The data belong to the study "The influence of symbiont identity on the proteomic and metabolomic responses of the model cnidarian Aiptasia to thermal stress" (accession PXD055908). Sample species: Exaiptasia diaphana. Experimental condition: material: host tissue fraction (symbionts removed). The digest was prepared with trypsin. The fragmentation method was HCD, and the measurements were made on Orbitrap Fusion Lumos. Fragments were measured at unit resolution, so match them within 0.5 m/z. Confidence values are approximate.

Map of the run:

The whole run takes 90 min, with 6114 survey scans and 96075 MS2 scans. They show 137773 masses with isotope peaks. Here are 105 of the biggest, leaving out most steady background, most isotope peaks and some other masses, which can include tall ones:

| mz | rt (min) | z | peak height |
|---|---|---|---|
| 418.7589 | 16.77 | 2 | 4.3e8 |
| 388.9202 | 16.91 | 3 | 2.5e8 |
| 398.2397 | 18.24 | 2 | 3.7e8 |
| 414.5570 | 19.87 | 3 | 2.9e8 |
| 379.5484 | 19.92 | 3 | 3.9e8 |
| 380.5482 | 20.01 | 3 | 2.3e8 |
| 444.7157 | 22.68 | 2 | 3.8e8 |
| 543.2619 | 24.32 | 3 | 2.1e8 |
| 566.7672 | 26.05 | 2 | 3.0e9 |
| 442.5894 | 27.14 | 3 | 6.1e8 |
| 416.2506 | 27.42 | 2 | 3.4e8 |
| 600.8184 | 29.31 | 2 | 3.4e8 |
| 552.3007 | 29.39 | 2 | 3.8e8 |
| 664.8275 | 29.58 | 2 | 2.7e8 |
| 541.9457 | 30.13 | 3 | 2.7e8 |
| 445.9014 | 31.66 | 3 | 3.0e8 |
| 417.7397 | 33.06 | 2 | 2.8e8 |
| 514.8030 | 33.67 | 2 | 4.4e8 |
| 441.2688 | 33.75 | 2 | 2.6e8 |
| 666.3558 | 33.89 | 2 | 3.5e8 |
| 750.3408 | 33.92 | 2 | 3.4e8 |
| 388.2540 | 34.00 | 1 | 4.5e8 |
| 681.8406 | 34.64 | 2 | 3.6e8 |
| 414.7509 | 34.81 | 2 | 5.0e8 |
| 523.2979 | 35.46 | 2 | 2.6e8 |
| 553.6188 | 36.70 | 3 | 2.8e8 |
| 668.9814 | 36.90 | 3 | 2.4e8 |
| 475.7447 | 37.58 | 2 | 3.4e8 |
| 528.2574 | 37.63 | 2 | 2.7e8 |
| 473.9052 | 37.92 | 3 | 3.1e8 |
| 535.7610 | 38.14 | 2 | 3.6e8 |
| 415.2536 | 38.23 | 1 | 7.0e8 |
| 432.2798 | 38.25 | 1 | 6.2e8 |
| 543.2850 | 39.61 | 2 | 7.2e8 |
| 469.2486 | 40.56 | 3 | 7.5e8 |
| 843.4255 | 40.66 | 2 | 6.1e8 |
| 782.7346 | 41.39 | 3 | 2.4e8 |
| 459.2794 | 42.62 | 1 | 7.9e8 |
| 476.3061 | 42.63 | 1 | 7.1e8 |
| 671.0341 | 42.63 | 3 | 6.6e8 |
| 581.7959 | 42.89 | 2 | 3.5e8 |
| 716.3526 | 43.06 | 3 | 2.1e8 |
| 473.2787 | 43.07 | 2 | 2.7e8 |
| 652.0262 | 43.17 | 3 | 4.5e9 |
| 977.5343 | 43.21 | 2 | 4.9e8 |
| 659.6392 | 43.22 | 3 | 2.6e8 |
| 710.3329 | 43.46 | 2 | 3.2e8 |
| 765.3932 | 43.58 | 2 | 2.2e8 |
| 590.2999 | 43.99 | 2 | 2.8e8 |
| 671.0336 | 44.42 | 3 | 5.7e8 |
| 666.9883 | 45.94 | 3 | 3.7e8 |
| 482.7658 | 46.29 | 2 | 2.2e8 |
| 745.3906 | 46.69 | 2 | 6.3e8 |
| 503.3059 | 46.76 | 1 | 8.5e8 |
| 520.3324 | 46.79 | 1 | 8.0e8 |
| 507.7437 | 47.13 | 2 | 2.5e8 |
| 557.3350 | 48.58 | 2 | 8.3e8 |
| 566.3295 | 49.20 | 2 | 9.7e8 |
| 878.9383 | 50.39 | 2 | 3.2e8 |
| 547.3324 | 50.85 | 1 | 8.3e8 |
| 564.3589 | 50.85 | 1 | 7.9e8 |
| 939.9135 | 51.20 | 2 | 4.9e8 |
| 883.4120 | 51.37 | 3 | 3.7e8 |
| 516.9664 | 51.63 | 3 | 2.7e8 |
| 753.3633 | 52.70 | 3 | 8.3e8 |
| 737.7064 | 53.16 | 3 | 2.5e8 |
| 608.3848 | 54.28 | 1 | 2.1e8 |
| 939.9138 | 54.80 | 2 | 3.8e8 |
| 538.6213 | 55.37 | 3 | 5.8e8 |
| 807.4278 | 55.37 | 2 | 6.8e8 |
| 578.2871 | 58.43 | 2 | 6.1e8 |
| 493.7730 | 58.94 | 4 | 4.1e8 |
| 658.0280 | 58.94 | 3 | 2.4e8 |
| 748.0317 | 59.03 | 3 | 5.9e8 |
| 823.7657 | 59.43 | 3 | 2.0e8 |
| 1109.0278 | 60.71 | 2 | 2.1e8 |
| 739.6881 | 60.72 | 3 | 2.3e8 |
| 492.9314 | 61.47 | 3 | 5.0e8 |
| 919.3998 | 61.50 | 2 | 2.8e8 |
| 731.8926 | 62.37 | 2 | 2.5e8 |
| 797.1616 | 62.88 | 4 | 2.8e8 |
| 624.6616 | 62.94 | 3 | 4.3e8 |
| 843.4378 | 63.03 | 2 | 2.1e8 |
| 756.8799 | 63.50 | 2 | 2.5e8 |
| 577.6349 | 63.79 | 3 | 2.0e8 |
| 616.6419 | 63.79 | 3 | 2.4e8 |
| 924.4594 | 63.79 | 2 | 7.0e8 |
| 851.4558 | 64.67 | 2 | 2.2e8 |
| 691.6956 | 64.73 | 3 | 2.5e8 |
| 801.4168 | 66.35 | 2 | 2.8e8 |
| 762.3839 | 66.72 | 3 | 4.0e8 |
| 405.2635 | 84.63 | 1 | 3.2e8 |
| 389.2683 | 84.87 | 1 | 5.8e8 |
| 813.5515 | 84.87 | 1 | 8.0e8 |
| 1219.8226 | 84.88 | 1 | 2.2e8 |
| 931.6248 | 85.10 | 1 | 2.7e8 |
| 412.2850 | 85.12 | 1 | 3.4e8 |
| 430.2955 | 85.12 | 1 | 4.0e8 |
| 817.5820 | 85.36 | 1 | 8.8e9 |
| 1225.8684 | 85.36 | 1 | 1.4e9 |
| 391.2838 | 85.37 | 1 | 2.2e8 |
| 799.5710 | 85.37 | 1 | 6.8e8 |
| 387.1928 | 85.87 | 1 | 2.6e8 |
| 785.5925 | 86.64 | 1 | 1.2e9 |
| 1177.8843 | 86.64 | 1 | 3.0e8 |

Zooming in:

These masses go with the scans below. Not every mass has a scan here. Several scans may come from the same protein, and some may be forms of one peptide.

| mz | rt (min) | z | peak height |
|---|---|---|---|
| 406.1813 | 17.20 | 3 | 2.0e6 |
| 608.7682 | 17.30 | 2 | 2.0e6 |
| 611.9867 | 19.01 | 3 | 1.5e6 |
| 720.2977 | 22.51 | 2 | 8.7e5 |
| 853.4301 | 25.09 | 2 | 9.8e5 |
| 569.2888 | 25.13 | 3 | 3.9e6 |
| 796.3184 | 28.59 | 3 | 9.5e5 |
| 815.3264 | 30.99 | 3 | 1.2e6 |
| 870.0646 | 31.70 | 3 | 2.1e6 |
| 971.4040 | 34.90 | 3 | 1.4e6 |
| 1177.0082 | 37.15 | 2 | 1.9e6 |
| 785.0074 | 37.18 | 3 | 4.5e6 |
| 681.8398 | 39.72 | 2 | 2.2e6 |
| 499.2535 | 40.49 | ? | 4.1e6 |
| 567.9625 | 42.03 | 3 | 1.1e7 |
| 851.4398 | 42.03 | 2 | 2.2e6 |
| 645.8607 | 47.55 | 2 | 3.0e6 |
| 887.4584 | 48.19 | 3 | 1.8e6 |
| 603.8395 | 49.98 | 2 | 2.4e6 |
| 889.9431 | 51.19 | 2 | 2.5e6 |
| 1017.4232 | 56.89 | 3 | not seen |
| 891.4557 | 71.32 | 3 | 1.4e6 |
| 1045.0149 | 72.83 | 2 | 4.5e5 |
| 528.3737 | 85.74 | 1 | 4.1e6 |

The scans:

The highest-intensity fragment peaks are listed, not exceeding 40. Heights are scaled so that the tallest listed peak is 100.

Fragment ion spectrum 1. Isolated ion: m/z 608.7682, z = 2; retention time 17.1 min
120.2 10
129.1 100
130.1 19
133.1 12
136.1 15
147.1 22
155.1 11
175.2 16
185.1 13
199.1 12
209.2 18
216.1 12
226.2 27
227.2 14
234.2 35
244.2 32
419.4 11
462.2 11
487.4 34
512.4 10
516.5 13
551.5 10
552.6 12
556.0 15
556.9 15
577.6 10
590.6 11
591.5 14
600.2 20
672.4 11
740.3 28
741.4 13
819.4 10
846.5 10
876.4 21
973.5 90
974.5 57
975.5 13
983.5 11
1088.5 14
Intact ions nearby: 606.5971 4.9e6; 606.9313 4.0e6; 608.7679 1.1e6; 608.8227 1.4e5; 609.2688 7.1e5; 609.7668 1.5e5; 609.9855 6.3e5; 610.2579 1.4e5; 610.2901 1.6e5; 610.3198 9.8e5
Top candidate: KDPGFC[Carbamidomethyl]YDSK (almost certain)
Source protein: CUB and zona pellucida-like domain-containing protein 1 (A0A913YRR3)
Peaks accounted for: immonium F at 120.2 | y1-18 at 129.1 | immonium Y at 136.1 | y1 at 147.1 | a2 or y2-18 at 216.1 | b2-18 at 226.2 | y2 at 234.2 | b2 at 244.2 | y8^2 at 487.4 | y4 at 512.4 | p-18^2 at 600.2 | y5 at 672.4 | y6 at 819.4 | y7 at 876.4 | y8 at 973.5 | y8 iso1 at 974.5 | b8 at 983.5 | y9 at 1088.5

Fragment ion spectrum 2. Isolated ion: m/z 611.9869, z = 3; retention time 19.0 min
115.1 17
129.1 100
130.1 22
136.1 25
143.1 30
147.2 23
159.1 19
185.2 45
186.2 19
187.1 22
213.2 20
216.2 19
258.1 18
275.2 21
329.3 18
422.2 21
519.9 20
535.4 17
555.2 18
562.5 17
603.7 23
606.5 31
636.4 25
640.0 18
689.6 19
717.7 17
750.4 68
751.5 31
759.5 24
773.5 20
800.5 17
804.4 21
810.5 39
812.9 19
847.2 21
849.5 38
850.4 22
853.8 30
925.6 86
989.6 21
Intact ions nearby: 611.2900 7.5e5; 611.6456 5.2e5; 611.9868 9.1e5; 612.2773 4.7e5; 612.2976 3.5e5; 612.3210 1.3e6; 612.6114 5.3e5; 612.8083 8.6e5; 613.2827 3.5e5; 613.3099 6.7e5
Top candidate: KSQLVEDGKVNTIC[Carbamidomethyl]SR (almost certain)
Source protein: CUB and zona pellucida-like domain-containing protein 1 (A0A913YRR3)
Peaks accounted for: b2 at 216.2 | b9^3 at 329.3 | y3 at 422.2 | y4 at 535.4 | y5 at 636.4 | y11^2 at 640.0 | y12^2 at 689.6 | y6 at 750.4 | y6 iso1 at 751.5 | b7 at 800.5 | y7 at 849.5 | y7 iso1 at 850.4 | y15^2 at 853.8

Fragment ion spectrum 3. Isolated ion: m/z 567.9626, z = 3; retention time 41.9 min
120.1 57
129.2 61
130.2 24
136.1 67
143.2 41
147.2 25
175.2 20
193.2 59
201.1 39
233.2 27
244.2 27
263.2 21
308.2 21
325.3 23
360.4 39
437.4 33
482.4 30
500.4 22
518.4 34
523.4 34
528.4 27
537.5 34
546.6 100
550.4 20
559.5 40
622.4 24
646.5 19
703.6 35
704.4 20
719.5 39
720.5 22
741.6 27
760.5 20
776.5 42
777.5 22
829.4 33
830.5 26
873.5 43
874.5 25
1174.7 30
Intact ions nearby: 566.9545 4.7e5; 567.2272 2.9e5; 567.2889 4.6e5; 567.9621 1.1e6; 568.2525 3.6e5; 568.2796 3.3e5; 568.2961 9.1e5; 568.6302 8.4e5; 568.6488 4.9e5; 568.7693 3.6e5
Top candidate: GYVAHPGFPGPVTQFK (almost certain)
Source protein: CUB and zona pellucida-like domain-containing protein 1 (A0A913YRR3)
Peaks accounted for: immonium F at 120.1 | y1-18 at 129.2 | immonium Y at 136.1 | y1 at 147.2 | a2 at 193.2 | y6^2 at 360.4 | y8^2 at 437.4 | a5 at 500.4 | y4 at 523.4 | b5 at 528.4 | y5 at 622.4 | y6 at 719.5 | y6 iso1 at 720.5 | y14^2 at 741.6 | y7 at 776.5 | y7 iso1 at 777.5 | b8 at 829.4 | y8 at 873.5 | y8 iso1 at 874.5 | y11 at 1174.7

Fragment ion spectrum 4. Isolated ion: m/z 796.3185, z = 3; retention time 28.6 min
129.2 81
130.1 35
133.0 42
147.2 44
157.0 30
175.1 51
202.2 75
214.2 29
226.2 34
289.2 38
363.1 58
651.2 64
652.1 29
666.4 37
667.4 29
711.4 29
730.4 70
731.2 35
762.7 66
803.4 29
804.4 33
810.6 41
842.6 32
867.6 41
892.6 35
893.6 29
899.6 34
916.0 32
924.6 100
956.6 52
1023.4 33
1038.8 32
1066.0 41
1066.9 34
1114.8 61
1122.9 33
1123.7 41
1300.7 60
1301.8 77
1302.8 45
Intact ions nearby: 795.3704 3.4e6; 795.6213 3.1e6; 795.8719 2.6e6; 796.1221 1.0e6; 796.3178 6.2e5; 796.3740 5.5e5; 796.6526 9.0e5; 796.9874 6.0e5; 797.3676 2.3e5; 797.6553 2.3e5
Top candidate: C[Carbamidomethyl]SDINNC[Carbamidomethyl]PAM[Oxidation]DDDRNVGFDR (highly likely)
Source protein: CUB and zona pellucida-like domain-containing protein 1 (A0A913YRR3)
Peaks accounted for: a1 at 133.0 | y1-18 at 157.0 | y1 at 175.1 | b3 at 363.1 | b13^2 or y13^2 at 762.7 | y14^2 at 842.6 | y15^2 at 899.6 | y16^2 at 956.6

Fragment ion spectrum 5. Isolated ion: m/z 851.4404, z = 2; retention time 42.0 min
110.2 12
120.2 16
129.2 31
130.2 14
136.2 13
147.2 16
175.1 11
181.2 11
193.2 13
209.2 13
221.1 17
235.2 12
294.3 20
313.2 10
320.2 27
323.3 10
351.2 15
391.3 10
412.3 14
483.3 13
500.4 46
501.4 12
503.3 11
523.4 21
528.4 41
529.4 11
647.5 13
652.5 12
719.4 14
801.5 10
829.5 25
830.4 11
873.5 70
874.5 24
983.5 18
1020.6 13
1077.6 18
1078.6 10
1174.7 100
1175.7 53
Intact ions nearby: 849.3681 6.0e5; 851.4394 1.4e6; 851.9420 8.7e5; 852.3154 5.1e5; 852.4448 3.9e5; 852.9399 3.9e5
Same neutral mass as scan 3, in a different charge state and at about the same time. Shared peaks include scan 3's b5, b8, y1, y4, y6, y8 and y11.
Top candidate: GYVAHPGFPGPVTQFK (almost certain)
Source protein: CUB and zona pellucida-like domain-containing protein 1 (A0A913YRR3)
Peaks accounted for: immonium H at 110.2 | immonium F at 120.2 | y1-18 at 129.2 | immonium Y at 136.2 | y1 at 147.2 | a2 at 193.2 | b2 at 221.1 | y2 at 294.3 | b3 at 320.2 | b4 at 391.3 | a5 at 500.4 | y4 at 523.4 | b5 at 528.4 | b5 iso1 at 529.4 | y12-18^2 at 647.5 | y6 at 719.4 | a8 at 801.5 | b8 at 829.5 | b8 iso1 at 830.4 | y8 at 873.5 | y8 iso1 at 874.5 | b10 at 983.5 | y9 at 1020.6 | y10 at 1077.6 | y10 iso1 at 1078.6 | y11 at 1174.7 | y11 iso1 at 1175.7

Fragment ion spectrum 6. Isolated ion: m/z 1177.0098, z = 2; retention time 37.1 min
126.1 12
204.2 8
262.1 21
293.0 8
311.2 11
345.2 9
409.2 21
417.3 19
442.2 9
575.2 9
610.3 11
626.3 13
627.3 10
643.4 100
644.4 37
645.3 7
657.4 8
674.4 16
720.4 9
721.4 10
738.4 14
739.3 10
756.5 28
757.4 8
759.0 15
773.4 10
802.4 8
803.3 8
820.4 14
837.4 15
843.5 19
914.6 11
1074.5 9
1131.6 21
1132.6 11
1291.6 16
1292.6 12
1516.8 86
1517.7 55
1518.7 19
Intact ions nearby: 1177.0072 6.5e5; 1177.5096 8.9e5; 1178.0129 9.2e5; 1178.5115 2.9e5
Top candidate: M[Oxidation]NFGGSQVPQC[Carbamidomethyl]GC[Carbamidomethyl]ASLPENQR (almost certain)
Source protein: CUB and zona pellucida-like domain-containing protein 1 (A0A913YRR3)
Peaks accounted for: b2 at 262.1 | b3 at 409.2 | y3 at 417.3 | b6 at 610.3 | y5-17 at 626.3 | y5 at 643.4 | y5 iso1 at 644.4 | b7-18 at 720.4 | b7-17 at 721.4 | b7 at 738.4 | y6 at 756.5 | y6 iso1 at 757.4 | y13^2 at 759.0 | b8-17 at 820.4 | b8 at 837.4 | y7 at 843.5 | y8 at 914.6 | y9 at 1074.5 | y10 at 1131.6 | y10 iso1 at 1132.6 | y11 at 1291.6 | y11 iso1 at 1292.6 | y13 at 1516.8 | y13 iso1 at 1517.7

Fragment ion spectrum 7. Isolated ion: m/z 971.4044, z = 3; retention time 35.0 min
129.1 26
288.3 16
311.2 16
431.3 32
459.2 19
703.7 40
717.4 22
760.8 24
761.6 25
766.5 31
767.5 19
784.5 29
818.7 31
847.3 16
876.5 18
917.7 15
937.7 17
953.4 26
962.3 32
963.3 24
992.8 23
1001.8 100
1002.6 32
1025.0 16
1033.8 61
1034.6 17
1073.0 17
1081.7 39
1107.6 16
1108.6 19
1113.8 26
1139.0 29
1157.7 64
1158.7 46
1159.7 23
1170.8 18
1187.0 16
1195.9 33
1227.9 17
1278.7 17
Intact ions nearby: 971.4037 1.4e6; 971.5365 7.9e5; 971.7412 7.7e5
Top candidate: C[Pyro-carbamidomethyl]SDINNC[Carbamidomethyl]PAM[Oxidation]DDDRNVGFDRNSNVK (less likely)
Source protein: CUB and zona pellucida-like domain-containing protein 1 (A0A913YRR3), if the peptide is right
Peaks accounted for: y1-18 at 129.1 | b4 at 459.2 | y12^2 at 703.7 | y6 at 717.4 | y13^2 at 760.8 | y14^2 or y21^3 at 818.7 | b7 at 847.3 | y18^2 at 1033.8 | y19^2 at 1113.8 | y20^2 at 1170.8 | y21^2 at 1227.9

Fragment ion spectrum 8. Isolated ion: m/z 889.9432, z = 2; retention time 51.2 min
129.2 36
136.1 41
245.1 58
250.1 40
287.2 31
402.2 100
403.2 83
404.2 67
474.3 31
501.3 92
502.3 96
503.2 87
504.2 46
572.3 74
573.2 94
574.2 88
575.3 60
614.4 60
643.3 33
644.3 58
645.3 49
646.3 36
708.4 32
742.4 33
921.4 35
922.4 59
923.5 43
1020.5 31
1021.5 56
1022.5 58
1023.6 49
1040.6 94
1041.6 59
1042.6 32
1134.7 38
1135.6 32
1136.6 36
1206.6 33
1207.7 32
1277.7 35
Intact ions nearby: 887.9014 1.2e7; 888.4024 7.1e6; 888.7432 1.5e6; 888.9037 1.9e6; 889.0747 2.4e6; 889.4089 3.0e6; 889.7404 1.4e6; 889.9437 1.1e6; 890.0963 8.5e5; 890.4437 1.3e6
Top candidate: NYFNSIGLQQPVQDR (about even)
Source protein: Prenylcysteine lyase domain-containing protein (A0A913Y908), if the peptide is right
Peaks accounted for: immonium Y at 136.1 | a2 at 250.1 | y5 at 614.4 | y6 at 742.4 | y9 at 1040.6 | y9 iso1 at 1041.6

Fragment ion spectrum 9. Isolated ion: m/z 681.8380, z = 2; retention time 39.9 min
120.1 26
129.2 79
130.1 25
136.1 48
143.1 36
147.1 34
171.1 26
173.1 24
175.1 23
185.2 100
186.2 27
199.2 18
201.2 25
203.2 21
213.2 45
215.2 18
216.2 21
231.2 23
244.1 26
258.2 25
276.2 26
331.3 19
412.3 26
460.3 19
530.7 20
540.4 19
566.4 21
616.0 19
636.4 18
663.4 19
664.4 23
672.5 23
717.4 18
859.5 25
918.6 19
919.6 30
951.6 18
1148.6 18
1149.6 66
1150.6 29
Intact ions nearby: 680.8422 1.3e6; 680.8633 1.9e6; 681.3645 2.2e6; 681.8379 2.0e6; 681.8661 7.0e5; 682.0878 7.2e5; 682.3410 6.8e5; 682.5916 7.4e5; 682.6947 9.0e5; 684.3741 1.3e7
Top candidate: not identified

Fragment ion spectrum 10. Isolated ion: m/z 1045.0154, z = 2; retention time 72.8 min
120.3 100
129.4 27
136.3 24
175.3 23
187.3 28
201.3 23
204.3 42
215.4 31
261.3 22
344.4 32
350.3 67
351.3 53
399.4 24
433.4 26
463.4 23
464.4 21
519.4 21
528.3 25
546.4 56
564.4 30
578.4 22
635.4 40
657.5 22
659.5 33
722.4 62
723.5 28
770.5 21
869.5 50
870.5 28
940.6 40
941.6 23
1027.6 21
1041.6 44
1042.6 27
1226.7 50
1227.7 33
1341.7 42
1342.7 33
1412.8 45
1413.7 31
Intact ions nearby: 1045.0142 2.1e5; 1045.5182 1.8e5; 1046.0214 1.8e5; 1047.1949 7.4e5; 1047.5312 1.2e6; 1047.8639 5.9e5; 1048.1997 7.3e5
Top candidate: SDFLTLADGQTAFSGNLFGK (almost certain)
Source protein: CUB and zona pellucida-like domain-containing protein 1 (A0A913YRR3)
Peaks accounted for: immonium F at 120.3 | y2 at 204.3 | b3 at 350.3 | b4 at 463.4 | y4 at 464.4 | b5-18 at 546.4 | b5 at 564.4 | y5 at 578.4 | y6 at 635.4 | b6-18 at 659.5 | y7 at 722.4 | y7 iso1 at 723.5 | y8 at 869.5 | y8 iso1 at 870.5 | y9 at 940.6 | y9 iso1 at 941.6 | y10 at 1041.6 | y10 iso1 at 1042.6 | y12 at 1226.7 | y12 iso1 at 1227.7 | y13 at 1341.7 | y13 iso1 at 1342.7 | y14 at 1412.8 | y14 iso1 at 1413.7

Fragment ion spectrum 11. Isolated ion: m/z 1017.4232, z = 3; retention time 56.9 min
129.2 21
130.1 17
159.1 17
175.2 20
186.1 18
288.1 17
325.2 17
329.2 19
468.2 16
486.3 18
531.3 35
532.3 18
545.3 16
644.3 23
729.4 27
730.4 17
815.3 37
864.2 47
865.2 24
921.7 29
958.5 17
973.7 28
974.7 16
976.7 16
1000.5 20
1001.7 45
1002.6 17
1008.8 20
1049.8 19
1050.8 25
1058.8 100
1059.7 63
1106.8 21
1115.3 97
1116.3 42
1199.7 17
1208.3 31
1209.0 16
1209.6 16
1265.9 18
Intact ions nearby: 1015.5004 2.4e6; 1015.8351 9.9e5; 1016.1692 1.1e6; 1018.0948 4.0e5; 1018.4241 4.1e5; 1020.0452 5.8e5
Top candidate: unidentified

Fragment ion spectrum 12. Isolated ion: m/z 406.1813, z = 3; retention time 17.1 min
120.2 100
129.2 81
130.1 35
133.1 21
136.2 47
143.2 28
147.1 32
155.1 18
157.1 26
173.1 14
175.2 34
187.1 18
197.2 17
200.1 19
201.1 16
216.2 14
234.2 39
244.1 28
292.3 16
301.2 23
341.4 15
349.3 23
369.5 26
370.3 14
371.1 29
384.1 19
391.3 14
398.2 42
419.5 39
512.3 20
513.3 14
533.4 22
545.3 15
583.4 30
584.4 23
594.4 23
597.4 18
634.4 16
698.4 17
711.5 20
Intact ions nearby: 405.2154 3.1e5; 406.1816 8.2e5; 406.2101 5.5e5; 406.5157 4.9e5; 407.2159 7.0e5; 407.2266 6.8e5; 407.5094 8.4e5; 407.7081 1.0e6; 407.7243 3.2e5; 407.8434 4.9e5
Same neutral mass as scan 1, in a different charge state and at about the same time. Shared peaks include that scan's b2, y1, y2 and y4.
Top candidate: KDPGFC[Carbamidomethyl]YDSK (almost certain)
Source protein: CUB and zona pellucida-like domain-containing protein 1 (A0A913YRR3)
Peaks accounted for: immonium F at 120.2 | y1-18 at 129.2 | immonium Y at 136.2 | y1 at 147.1 | y3^2 at 175.2 | a2 or y2-18 at 216.2 | y2 at 234.2 | b2 at 244.1 | y3 at 349.3 | b4 at 398.2 | y4 at 512.3 | b5 at 545.3

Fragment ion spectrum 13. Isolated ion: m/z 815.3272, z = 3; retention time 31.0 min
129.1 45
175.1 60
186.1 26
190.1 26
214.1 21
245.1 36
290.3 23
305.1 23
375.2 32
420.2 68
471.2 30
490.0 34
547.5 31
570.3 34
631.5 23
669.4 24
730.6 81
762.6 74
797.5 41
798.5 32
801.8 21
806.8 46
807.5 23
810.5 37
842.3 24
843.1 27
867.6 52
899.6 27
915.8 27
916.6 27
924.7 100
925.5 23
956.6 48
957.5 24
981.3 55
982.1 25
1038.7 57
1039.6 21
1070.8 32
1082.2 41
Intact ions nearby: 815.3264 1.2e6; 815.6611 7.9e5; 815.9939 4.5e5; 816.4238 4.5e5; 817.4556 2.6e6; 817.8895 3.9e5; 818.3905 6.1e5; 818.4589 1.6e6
Against scan 4, this peptide measures about 57.03 Da heavier. Shared peaks include that scan's y1, y14^2, y15^2 and y16^2. Shifted by that mass: scan 4's b3 to 420.2.
Top candidate: [Carbamidomethyl]-C[Carbamidomethyl]SDINNC[Carbamidomethyl]PAM[Oxidation]DDDRNVGFDR (more likely than not)
Source protein: CUB and zona pellucida-like domain-containing protein 1 (A0A913YRR3), if the peptide is right
Peaks accounted for: y1 at 175.1 | a1 at 190.1 | y2 at 290.3 | b2 at 305.1 | b3 at 420.2 | y9^2 at 547.5 | y11-18^2 at 669.4 | y13^2 at 762.6 | y14^2 at 842.3 | y15^2 at 899.6 | y16^2 at 956.6 | y18^2 at 1070.8

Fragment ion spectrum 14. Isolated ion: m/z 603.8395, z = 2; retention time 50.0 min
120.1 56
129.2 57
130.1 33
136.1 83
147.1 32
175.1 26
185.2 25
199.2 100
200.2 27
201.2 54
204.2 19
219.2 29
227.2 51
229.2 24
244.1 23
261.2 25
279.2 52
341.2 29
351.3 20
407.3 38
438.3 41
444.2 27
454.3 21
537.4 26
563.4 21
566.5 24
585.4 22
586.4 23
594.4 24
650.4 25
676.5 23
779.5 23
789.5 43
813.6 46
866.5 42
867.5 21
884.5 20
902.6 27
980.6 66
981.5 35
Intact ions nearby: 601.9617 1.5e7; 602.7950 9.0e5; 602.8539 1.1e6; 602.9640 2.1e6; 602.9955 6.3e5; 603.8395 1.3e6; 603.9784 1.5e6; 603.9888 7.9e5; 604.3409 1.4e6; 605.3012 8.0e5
Top candidate: LLNSELVSFGK (almost certain)
Source protein: Rhodanese domain-containing protein (A0A913XRK0)
Peaks accounted for: immonium F at 120.1 | y1-18 at 129.2 | y1 at 147.1 | a2 at 199.2 | y2 at 204.2 | b2 at 227.2 | b3 at 341.2 | y3 at 351.3 | y4 at 438.3 | y5 at 537.4 | y6 at 650.4 | y7 at 779.5 | y8 at 866.5 | y8 iso1 at 867.5 | y9 at 980.6 | y9 iso1 at 981.5

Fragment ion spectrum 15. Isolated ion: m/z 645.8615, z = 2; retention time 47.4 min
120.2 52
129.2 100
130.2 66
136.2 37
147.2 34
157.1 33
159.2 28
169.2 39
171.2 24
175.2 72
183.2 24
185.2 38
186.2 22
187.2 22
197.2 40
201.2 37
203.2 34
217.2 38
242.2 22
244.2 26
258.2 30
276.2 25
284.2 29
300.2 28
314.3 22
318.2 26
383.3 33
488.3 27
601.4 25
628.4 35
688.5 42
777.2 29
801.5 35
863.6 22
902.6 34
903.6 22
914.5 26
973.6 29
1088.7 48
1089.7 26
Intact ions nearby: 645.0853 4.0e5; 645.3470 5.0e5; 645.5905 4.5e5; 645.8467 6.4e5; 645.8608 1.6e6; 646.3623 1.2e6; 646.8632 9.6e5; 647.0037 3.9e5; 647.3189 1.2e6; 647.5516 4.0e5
Top candidate: TTDATISLLVEK (almost certain)
Source protein: PDZ domain-containing protein (A0A913WPZ3)
Peaks accounted for: y1-18 at 129.2 | y1 at 147.2 | a2 at 175.2 | b2-18 at 185.2 | b2 at 203.2 | y2 at 276.2 | b3-18 at 300.2 | b3 at 318.2 | y4 at 488.3 | y5 at 601.4 | y6 at 688.5 | y7 at 801.5 | y8 at 902.6 | y8 iso1 at 903.6 | y9 at 973.6 | y10 at 1088.7 | y10 iso1 at 1089.7

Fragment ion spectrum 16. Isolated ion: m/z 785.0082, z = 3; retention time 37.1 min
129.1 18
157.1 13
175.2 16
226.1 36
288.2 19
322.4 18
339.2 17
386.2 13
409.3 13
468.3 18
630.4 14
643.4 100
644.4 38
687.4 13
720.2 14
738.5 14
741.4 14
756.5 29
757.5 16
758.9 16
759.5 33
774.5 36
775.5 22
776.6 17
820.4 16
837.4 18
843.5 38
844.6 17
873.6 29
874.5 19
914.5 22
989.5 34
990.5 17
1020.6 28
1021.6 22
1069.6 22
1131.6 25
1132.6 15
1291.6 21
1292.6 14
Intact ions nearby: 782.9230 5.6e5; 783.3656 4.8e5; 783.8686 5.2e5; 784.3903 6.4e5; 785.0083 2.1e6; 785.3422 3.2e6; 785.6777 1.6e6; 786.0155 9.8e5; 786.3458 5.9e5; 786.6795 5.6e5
The same neutral mass as scan 6, at another charge and at about the same time. Recurring here: scan 6's b8, y5, y6, y7, y8, y10, y11 and y13^2.
Top candidate: M[Oxidation]NFGGSQVPQC[Carbamidomethyl]GC[Carbamidomethyl]ASLPENQR (almost certain)
Source protein: CUB and zona pellucida-like domain-containing protein 1 (A0A913YRR3)
Peaks accounted for: y1-18 at 157.1 | y1 at 175.2 | y5^2 at 322.4 | b3 at 409.3 | y5 at 643.4 | y5 iso1 at 644.4 | b13^2 or b7-18 at 720.2 | b7 or y6-18 at 738.5 | y6 at 756.5 | y6 iso1 at 757.5 | y13^2 at 758.9 | b8-17 at 820.4 | b8 at 837.4 | y7 at 843.5 | y7 iso1 at 844.6 | y8 at 914.5 | y10 at 1131.6 | y10 iso1 at 1132.6 | y11 at 1291.6 | y11 iso1 at 1292.6

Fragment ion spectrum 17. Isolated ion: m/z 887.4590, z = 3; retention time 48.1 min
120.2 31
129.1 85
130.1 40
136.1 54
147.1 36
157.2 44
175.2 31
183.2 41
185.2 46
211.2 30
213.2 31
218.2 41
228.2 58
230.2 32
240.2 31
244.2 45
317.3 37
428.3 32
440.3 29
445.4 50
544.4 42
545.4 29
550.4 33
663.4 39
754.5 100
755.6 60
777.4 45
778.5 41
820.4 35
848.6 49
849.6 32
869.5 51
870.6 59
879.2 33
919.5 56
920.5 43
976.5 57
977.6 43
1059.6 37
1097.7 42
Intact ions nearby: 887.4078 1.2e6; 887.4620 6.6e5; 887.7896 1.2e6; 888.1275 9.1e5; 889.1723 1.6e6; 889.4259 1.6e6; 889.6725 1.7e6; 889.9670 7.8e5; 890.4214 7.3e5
Top candidate: AIIDHLNAAGTTQQENNDPIVQVAK (almost certain)
Source protein: Nucleoporin NSP1-like C-terminal domain-containing protein (A0A913YHE5)
Peaks accounted for: y1-18 at 129.1 | y1 at 147.1 | a2 at 157.2 | b2 at 185.2 | y2 at 218.2 | y3 at 317.3 | y4 at 445.4 | y5 at 544.4 | b5 at 550.4 | b6 at 663.4 | y7 at 754.5 | y7 iso1 at 755.6 | b7 at 777.4 | b8 at 848.6 | b8 iso1 at 849.6 | y8 at 869.5 | b9 at 919.5 | b10 at 976.5 | b10 iso1 at 977.6 | y10 at 1097.7

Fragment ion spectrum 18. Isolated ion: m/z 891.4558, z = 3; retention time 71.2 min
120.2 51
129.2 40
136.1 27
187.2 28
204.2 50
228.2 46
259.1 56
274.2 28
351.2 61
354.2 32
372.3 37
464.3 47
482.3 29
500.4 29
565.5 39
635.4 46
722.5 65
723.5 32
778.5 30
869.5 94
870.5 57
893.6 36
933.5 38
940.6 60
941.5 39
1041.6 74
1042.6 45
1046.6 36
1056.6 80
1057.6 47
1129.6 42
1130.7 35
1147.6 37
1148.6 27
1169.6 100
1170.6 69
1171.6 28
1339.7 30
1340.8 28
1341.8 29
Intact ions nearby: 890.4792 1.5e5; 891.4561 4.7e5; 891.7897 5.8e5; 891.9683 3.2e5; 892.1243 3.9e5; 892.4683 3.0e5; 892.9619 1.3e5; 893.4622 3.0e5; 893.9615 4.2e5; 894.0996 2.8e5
Relative to scan 10, this peptide measures about 583.33 Da heavier. The peaks in common include that scan's y2, y4, y6, y7, y8, y9, y10 and y13. Moved by the same mass: scan 10's b3 to 933.5 (b8 here), b4 to 1046.6 (b9 here), b5 to 1147.6 (b10 here).
Top candidate: LNLDKSDFLTLADGQTAFSGNLFGK (almost certain)
Source protein: CUB and zona pellucida-like domain-containing protein 1 (A0A913YRR3)
Peaks accounted for: immonium F at 120.2 | y1-18 at 129.2 | y2-17 at 187.2 | y2 at 204.2 | b2 at 228.2 | y3 at 351.2 | y4 at 464.3 | y6 at 635.4 | y7 at 722.5 | y7 iso1 at 723.5 | y22^3 at 778.5 | y8 at 869.5 | b17-18^2 at 893.6 | b8 at 933.5 | y9 at 940.6 | y9 iso1 at 941.5 | y10 at 1041.6 | y10 iso1 at 1042.6 | b9 at 1046.6 | b10-18 at 1129.6 | b10-18 iso1 at 1130.7 | b10 at 1147.6 | b10 iso1 at 1148.6 | y11 at 1169.6 | y11 iso1 at 1170.6 | y13 at 1341.8

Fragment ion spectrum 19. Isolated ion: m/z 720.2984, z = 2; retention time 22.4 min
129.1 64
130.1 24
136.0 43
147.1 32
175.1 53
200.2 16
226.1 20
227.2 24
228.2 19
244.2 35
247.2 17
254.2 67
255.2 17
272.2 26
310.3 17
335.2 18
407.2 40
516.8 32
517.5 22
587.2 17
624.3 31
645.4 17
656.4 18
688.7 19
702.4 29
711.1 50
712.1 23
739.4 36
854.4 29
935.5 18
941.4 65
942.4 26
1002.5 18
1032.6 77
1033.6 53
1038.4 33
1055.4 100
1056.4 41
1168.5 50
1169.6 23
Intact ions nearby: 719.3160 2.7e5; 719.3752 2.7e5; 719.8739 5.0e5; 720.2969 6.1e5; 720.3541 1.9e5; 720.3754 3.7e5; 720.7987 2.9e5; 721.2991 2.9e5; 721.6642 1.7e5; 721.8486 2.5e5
Top candidate: GTILNSDDC[Carbamidomethyl]EC[Carbamidomethyl]R (almost certain)
Source protein: Uncharacterized protein (A0A913XCT5)
Peaks accounted for: y1 at 175.1 | a3 at 244.2 | b3-18 at 254.2 | b3 at 272.2 | y2 at 335.2 | y4 at 624.3 | p-18^2 at 711.1 | y5 at 739.4 | y6 at 854.4 | y7 at 941.4 | y7 iso1 at 942.4 | y8-17 at 1038.4 | y8 at 1055.4 | y8 iso1 at 1056.4 | y9 at 1168.5 | y9 iso1 at 1169.6

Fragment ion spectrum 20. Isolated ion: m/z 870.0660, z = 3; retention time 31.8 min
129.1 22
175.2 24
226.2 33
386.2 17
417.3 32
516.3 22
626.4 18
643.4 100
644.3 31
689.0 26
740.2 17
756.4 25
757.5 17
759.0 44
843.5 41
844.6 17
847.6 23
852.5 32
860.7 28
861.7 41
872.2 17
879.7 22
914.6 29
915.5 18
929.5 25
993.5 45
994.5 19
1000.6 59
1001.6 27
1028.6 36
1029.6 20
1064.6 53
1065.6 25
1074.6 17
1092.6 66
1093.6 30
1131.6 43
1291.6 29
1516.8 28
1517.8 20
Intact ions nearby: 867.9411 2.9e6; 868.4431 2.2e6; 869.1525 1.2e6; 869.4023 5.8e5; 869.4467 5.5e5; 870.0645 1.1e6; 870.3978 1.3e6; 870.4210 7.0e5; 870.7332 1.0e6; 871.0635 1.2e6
Against scan 6, the neutral mass is about 255.17 Da heavier. Recurring here: scan 6's y6, y7, y8, y9, y10, y11, y13 and y13^2. Moved by the same mass: that scan's b7 to 993.5 (b9 here), b8 to 1092.6 (b10 here).
Top candidate: VRM[Oxidation]NFGGSQVPQC[Carbamidomethyl]GC[Carbamidomethyl]ASLPENQR (almost certain)
Source protein: CUB and zona pellucida-like domain-containing protein 1 (A0A913YRR3)
Peaks accounted for: y1 at 175.2 | b3-17 at 386.2 | y3 at 417.3 | y5-17 at 626.4 | y5 at 643.4 | y5 iso1 at 644.3 | y6 at 756.4 | y13^2 at 759.0 | y7 at 843.5 | y7 iso1 at 844.6 | y8 at 914.6 | y8 iso1 at 915.5 | b9 at 993.5 | b9 iso1 at 994.5 | a10 at 1064.6 | y9 at 1074.6 | b10 at 1092.6 | b10 iso1 at 1093.6 | y10 at 1131.6 | y11 at 1291.6 | y13 at 1516.8 | y13 iso1 at 1517.8

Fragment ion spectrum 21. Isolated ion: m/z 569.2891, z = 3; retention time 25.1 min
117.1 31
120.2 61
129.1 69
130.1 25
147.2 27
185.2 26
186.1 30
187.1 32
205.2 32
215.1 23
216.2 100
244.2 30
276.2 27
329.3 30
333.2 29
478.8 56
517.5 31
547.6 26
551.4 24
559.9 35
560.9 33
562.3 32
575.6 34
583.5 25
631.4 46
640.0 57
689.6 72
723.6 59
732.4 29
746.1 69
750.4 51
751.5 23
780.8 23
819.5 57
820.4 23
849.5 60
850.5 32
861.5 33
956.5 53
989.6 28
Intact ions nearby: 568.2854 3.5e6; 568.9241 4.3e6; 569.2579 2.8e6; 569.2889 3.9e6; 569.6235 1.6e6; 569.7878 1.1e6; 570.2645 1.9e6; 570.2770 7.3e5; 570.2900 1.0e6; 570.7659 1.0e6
Compared with scan 2, the neutral mass is about 128.09 Da lighter. The peaks in common include scan 2's y6, y7, y11^2 and y12^2.
Top candidate: SQLVEDGKVNTIC[Carbamidomethyl]SR (almost certain)
Source protein: CUB and zona pellucida-like domain-containing protein 1 (A0A913YRR3)
Peaks accounted for: b2 at 216.2 | y2-18 at 244.2 | b3 at 329.3 | b9^2 at 478.8 | y10^2 at 575.6 | y11^2 at 640.0 | y12^2 at 689.6 | y6-18 at 732.4 | y13^2 at 746.1 | y6 at 750.4 | y6 iso1 at 751.5 | y7 at 849.5 | y7 iso1 at 850.5 | b9 at 956.5

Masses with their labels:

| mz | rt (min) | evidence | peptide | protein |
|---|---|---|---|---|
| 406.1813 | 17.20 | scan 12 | KDPGFC[Carbamidomethyl]YDSK | CUB and zona pellucida-like domain-containing protein 1 (A0A913YRR3) |
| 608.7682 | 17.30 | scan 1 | KDPGFC[Carbamidomethyl]YDSK | CUB and zona pellucida-like domain-containing protein 1 (A0A913YRR3) |
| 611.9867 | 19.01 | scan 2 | KSQLVEDGKVNTIC[Carbamidomethyl]SR | CUB and zona pellucida-like domain-containing protein 1 (A0A913YRR3) |
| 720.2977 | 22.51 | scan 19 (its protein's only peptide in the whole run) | GTILNSDDC[Carbamidomethyl]EC[Carbamidomethyl]R | Uncharacterized protein (A0A913XCT5) (rests on one peptide) |
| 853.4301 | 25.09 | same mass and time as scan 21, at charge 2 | SQLVEDGKVNTIC[Carbamidomethyl]SR | CUB and zona pellucida-like domain-containing protein 1 (A0A913YRR3) |
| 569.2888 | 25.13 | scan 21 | SQLVEDGKVNTIC[Carbamidomethyl]SR | CUB and zona pellucida-like domain-containing protein 1 (A0A913YRR3) |
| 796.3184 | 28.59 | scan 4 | C[Carbamidomethyl]SDINNC[Carbamidomethyl]PAM[Oxidation]DDDRNVGFDR | CUB and zona pellucida-like domain-containing protein 1 (A0A913YRR3) |
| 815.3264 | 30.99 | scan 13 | [Carbamidomethyl]-C[Carbamidomethyl]SDINNC[Carbamidomethyl]PAM[Oxidation]DDDRNVGFDR (uncertain) | CUB and zona pellucida-like domain-containing protein 1 (A0A913YRR3), if the peptide is right |
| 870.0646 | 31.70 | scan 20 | VRM[Oxidation]NFGGSQVPQC[Carbamidomethyl]GC[Carbamidomethyl]ASLPENQR | CUB and zona pellucida-like domain-containing protein 1 (A0A913YRR3) |
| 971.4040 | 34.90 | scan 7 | C[Pyro-carbamidomethyl]SDINNC[Carbamidomethyl]PAM[Oxidation]DDDRNVGFDRNSNVK (only a guess) | CUB and zona pellucida-like domain-containing protein 1 (A0A913YRR3), if the peptide is right |
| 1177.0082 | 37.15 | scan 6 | M[Oxidation]NFGGSQVPQC[Carbamidomethyl]GC[Carbamidomethyl]ASLPENQR | CUB and zona pellucida-like domain-containing protein 1 (A0A913YRR3) |
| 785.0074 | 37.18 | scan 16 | M[Oxidation]NFGGSQVPQC[Carbamidomethyl]GC[Carbamidomethyl]ASLPENQR | CUB and zona pellucida-like domain-containing protein 1 (A0A913YRR3) |
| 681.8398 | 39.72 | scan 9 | unknown | - |
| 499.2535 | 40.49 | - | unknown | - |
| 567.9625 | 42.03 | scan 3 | GYVAHPGFPGPVTQFK | CUB and zona pellucida-like domain-containing protein 1 (A0A913YRR3) |
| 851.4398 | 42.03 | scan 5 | GYVAHPGFPGPVTQFK | CUB and zona pellucida-like domain-containing protein 1 (A0A913YRR3) |
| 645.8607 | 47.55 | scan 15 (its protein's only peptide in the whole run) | TTDATISLLVEK | PDZ domain-containing protein (A0A913WPZ3) (rests on one peptide) |
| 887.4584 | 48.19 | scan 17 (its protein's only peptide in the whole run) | AIIDHLNAAGTTQQENNDPIVQVAK | Nucleoporin NSP1-like C-terminal domain-containing protein (A0A913YHE5) (rests on one peptide) |
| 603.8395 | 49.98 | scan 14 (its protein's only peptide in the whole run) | LLNSELVSFGK | Rhodanese domain-containing protein (A0A913XRK0) (rests on one peptide) |
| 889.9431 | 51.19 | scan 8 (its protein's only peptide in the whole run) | NYFNSIGLQQPVQDR (uncertain) | Prenylcysteine lyase domain-containing protein (A0A913Y908), if the peptide is right (rests on one peptide) |
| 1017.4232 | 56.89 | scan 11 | unknown | - |
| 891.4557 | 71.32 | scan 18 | LNLDKSDFLTLADGQTAFSGNLFGK | CUB and zona pellucida-like domain-containing protein 1 (A0A913YRR3) |
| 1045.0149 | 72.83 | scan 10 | SDFLTLADGQTAFSGNLFGK | CUB and zona pellucida-like domain-containing protein 1 (A0A913YRR3) |
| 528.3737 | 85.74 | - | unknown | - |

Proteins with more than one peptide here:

- Scans 1, 2, 3, 4, 5, 6, 10, 12, 16, 18, 20 and 21: 9 peptides of CUB and zona pellucida-like domain-containing protein 1 (A0A913YRR3). These scans cover residues 77-101, 143-158, 167-182, 206-238 and 273-292 of its 627 residues. Scans 7 and 13 may belong here too.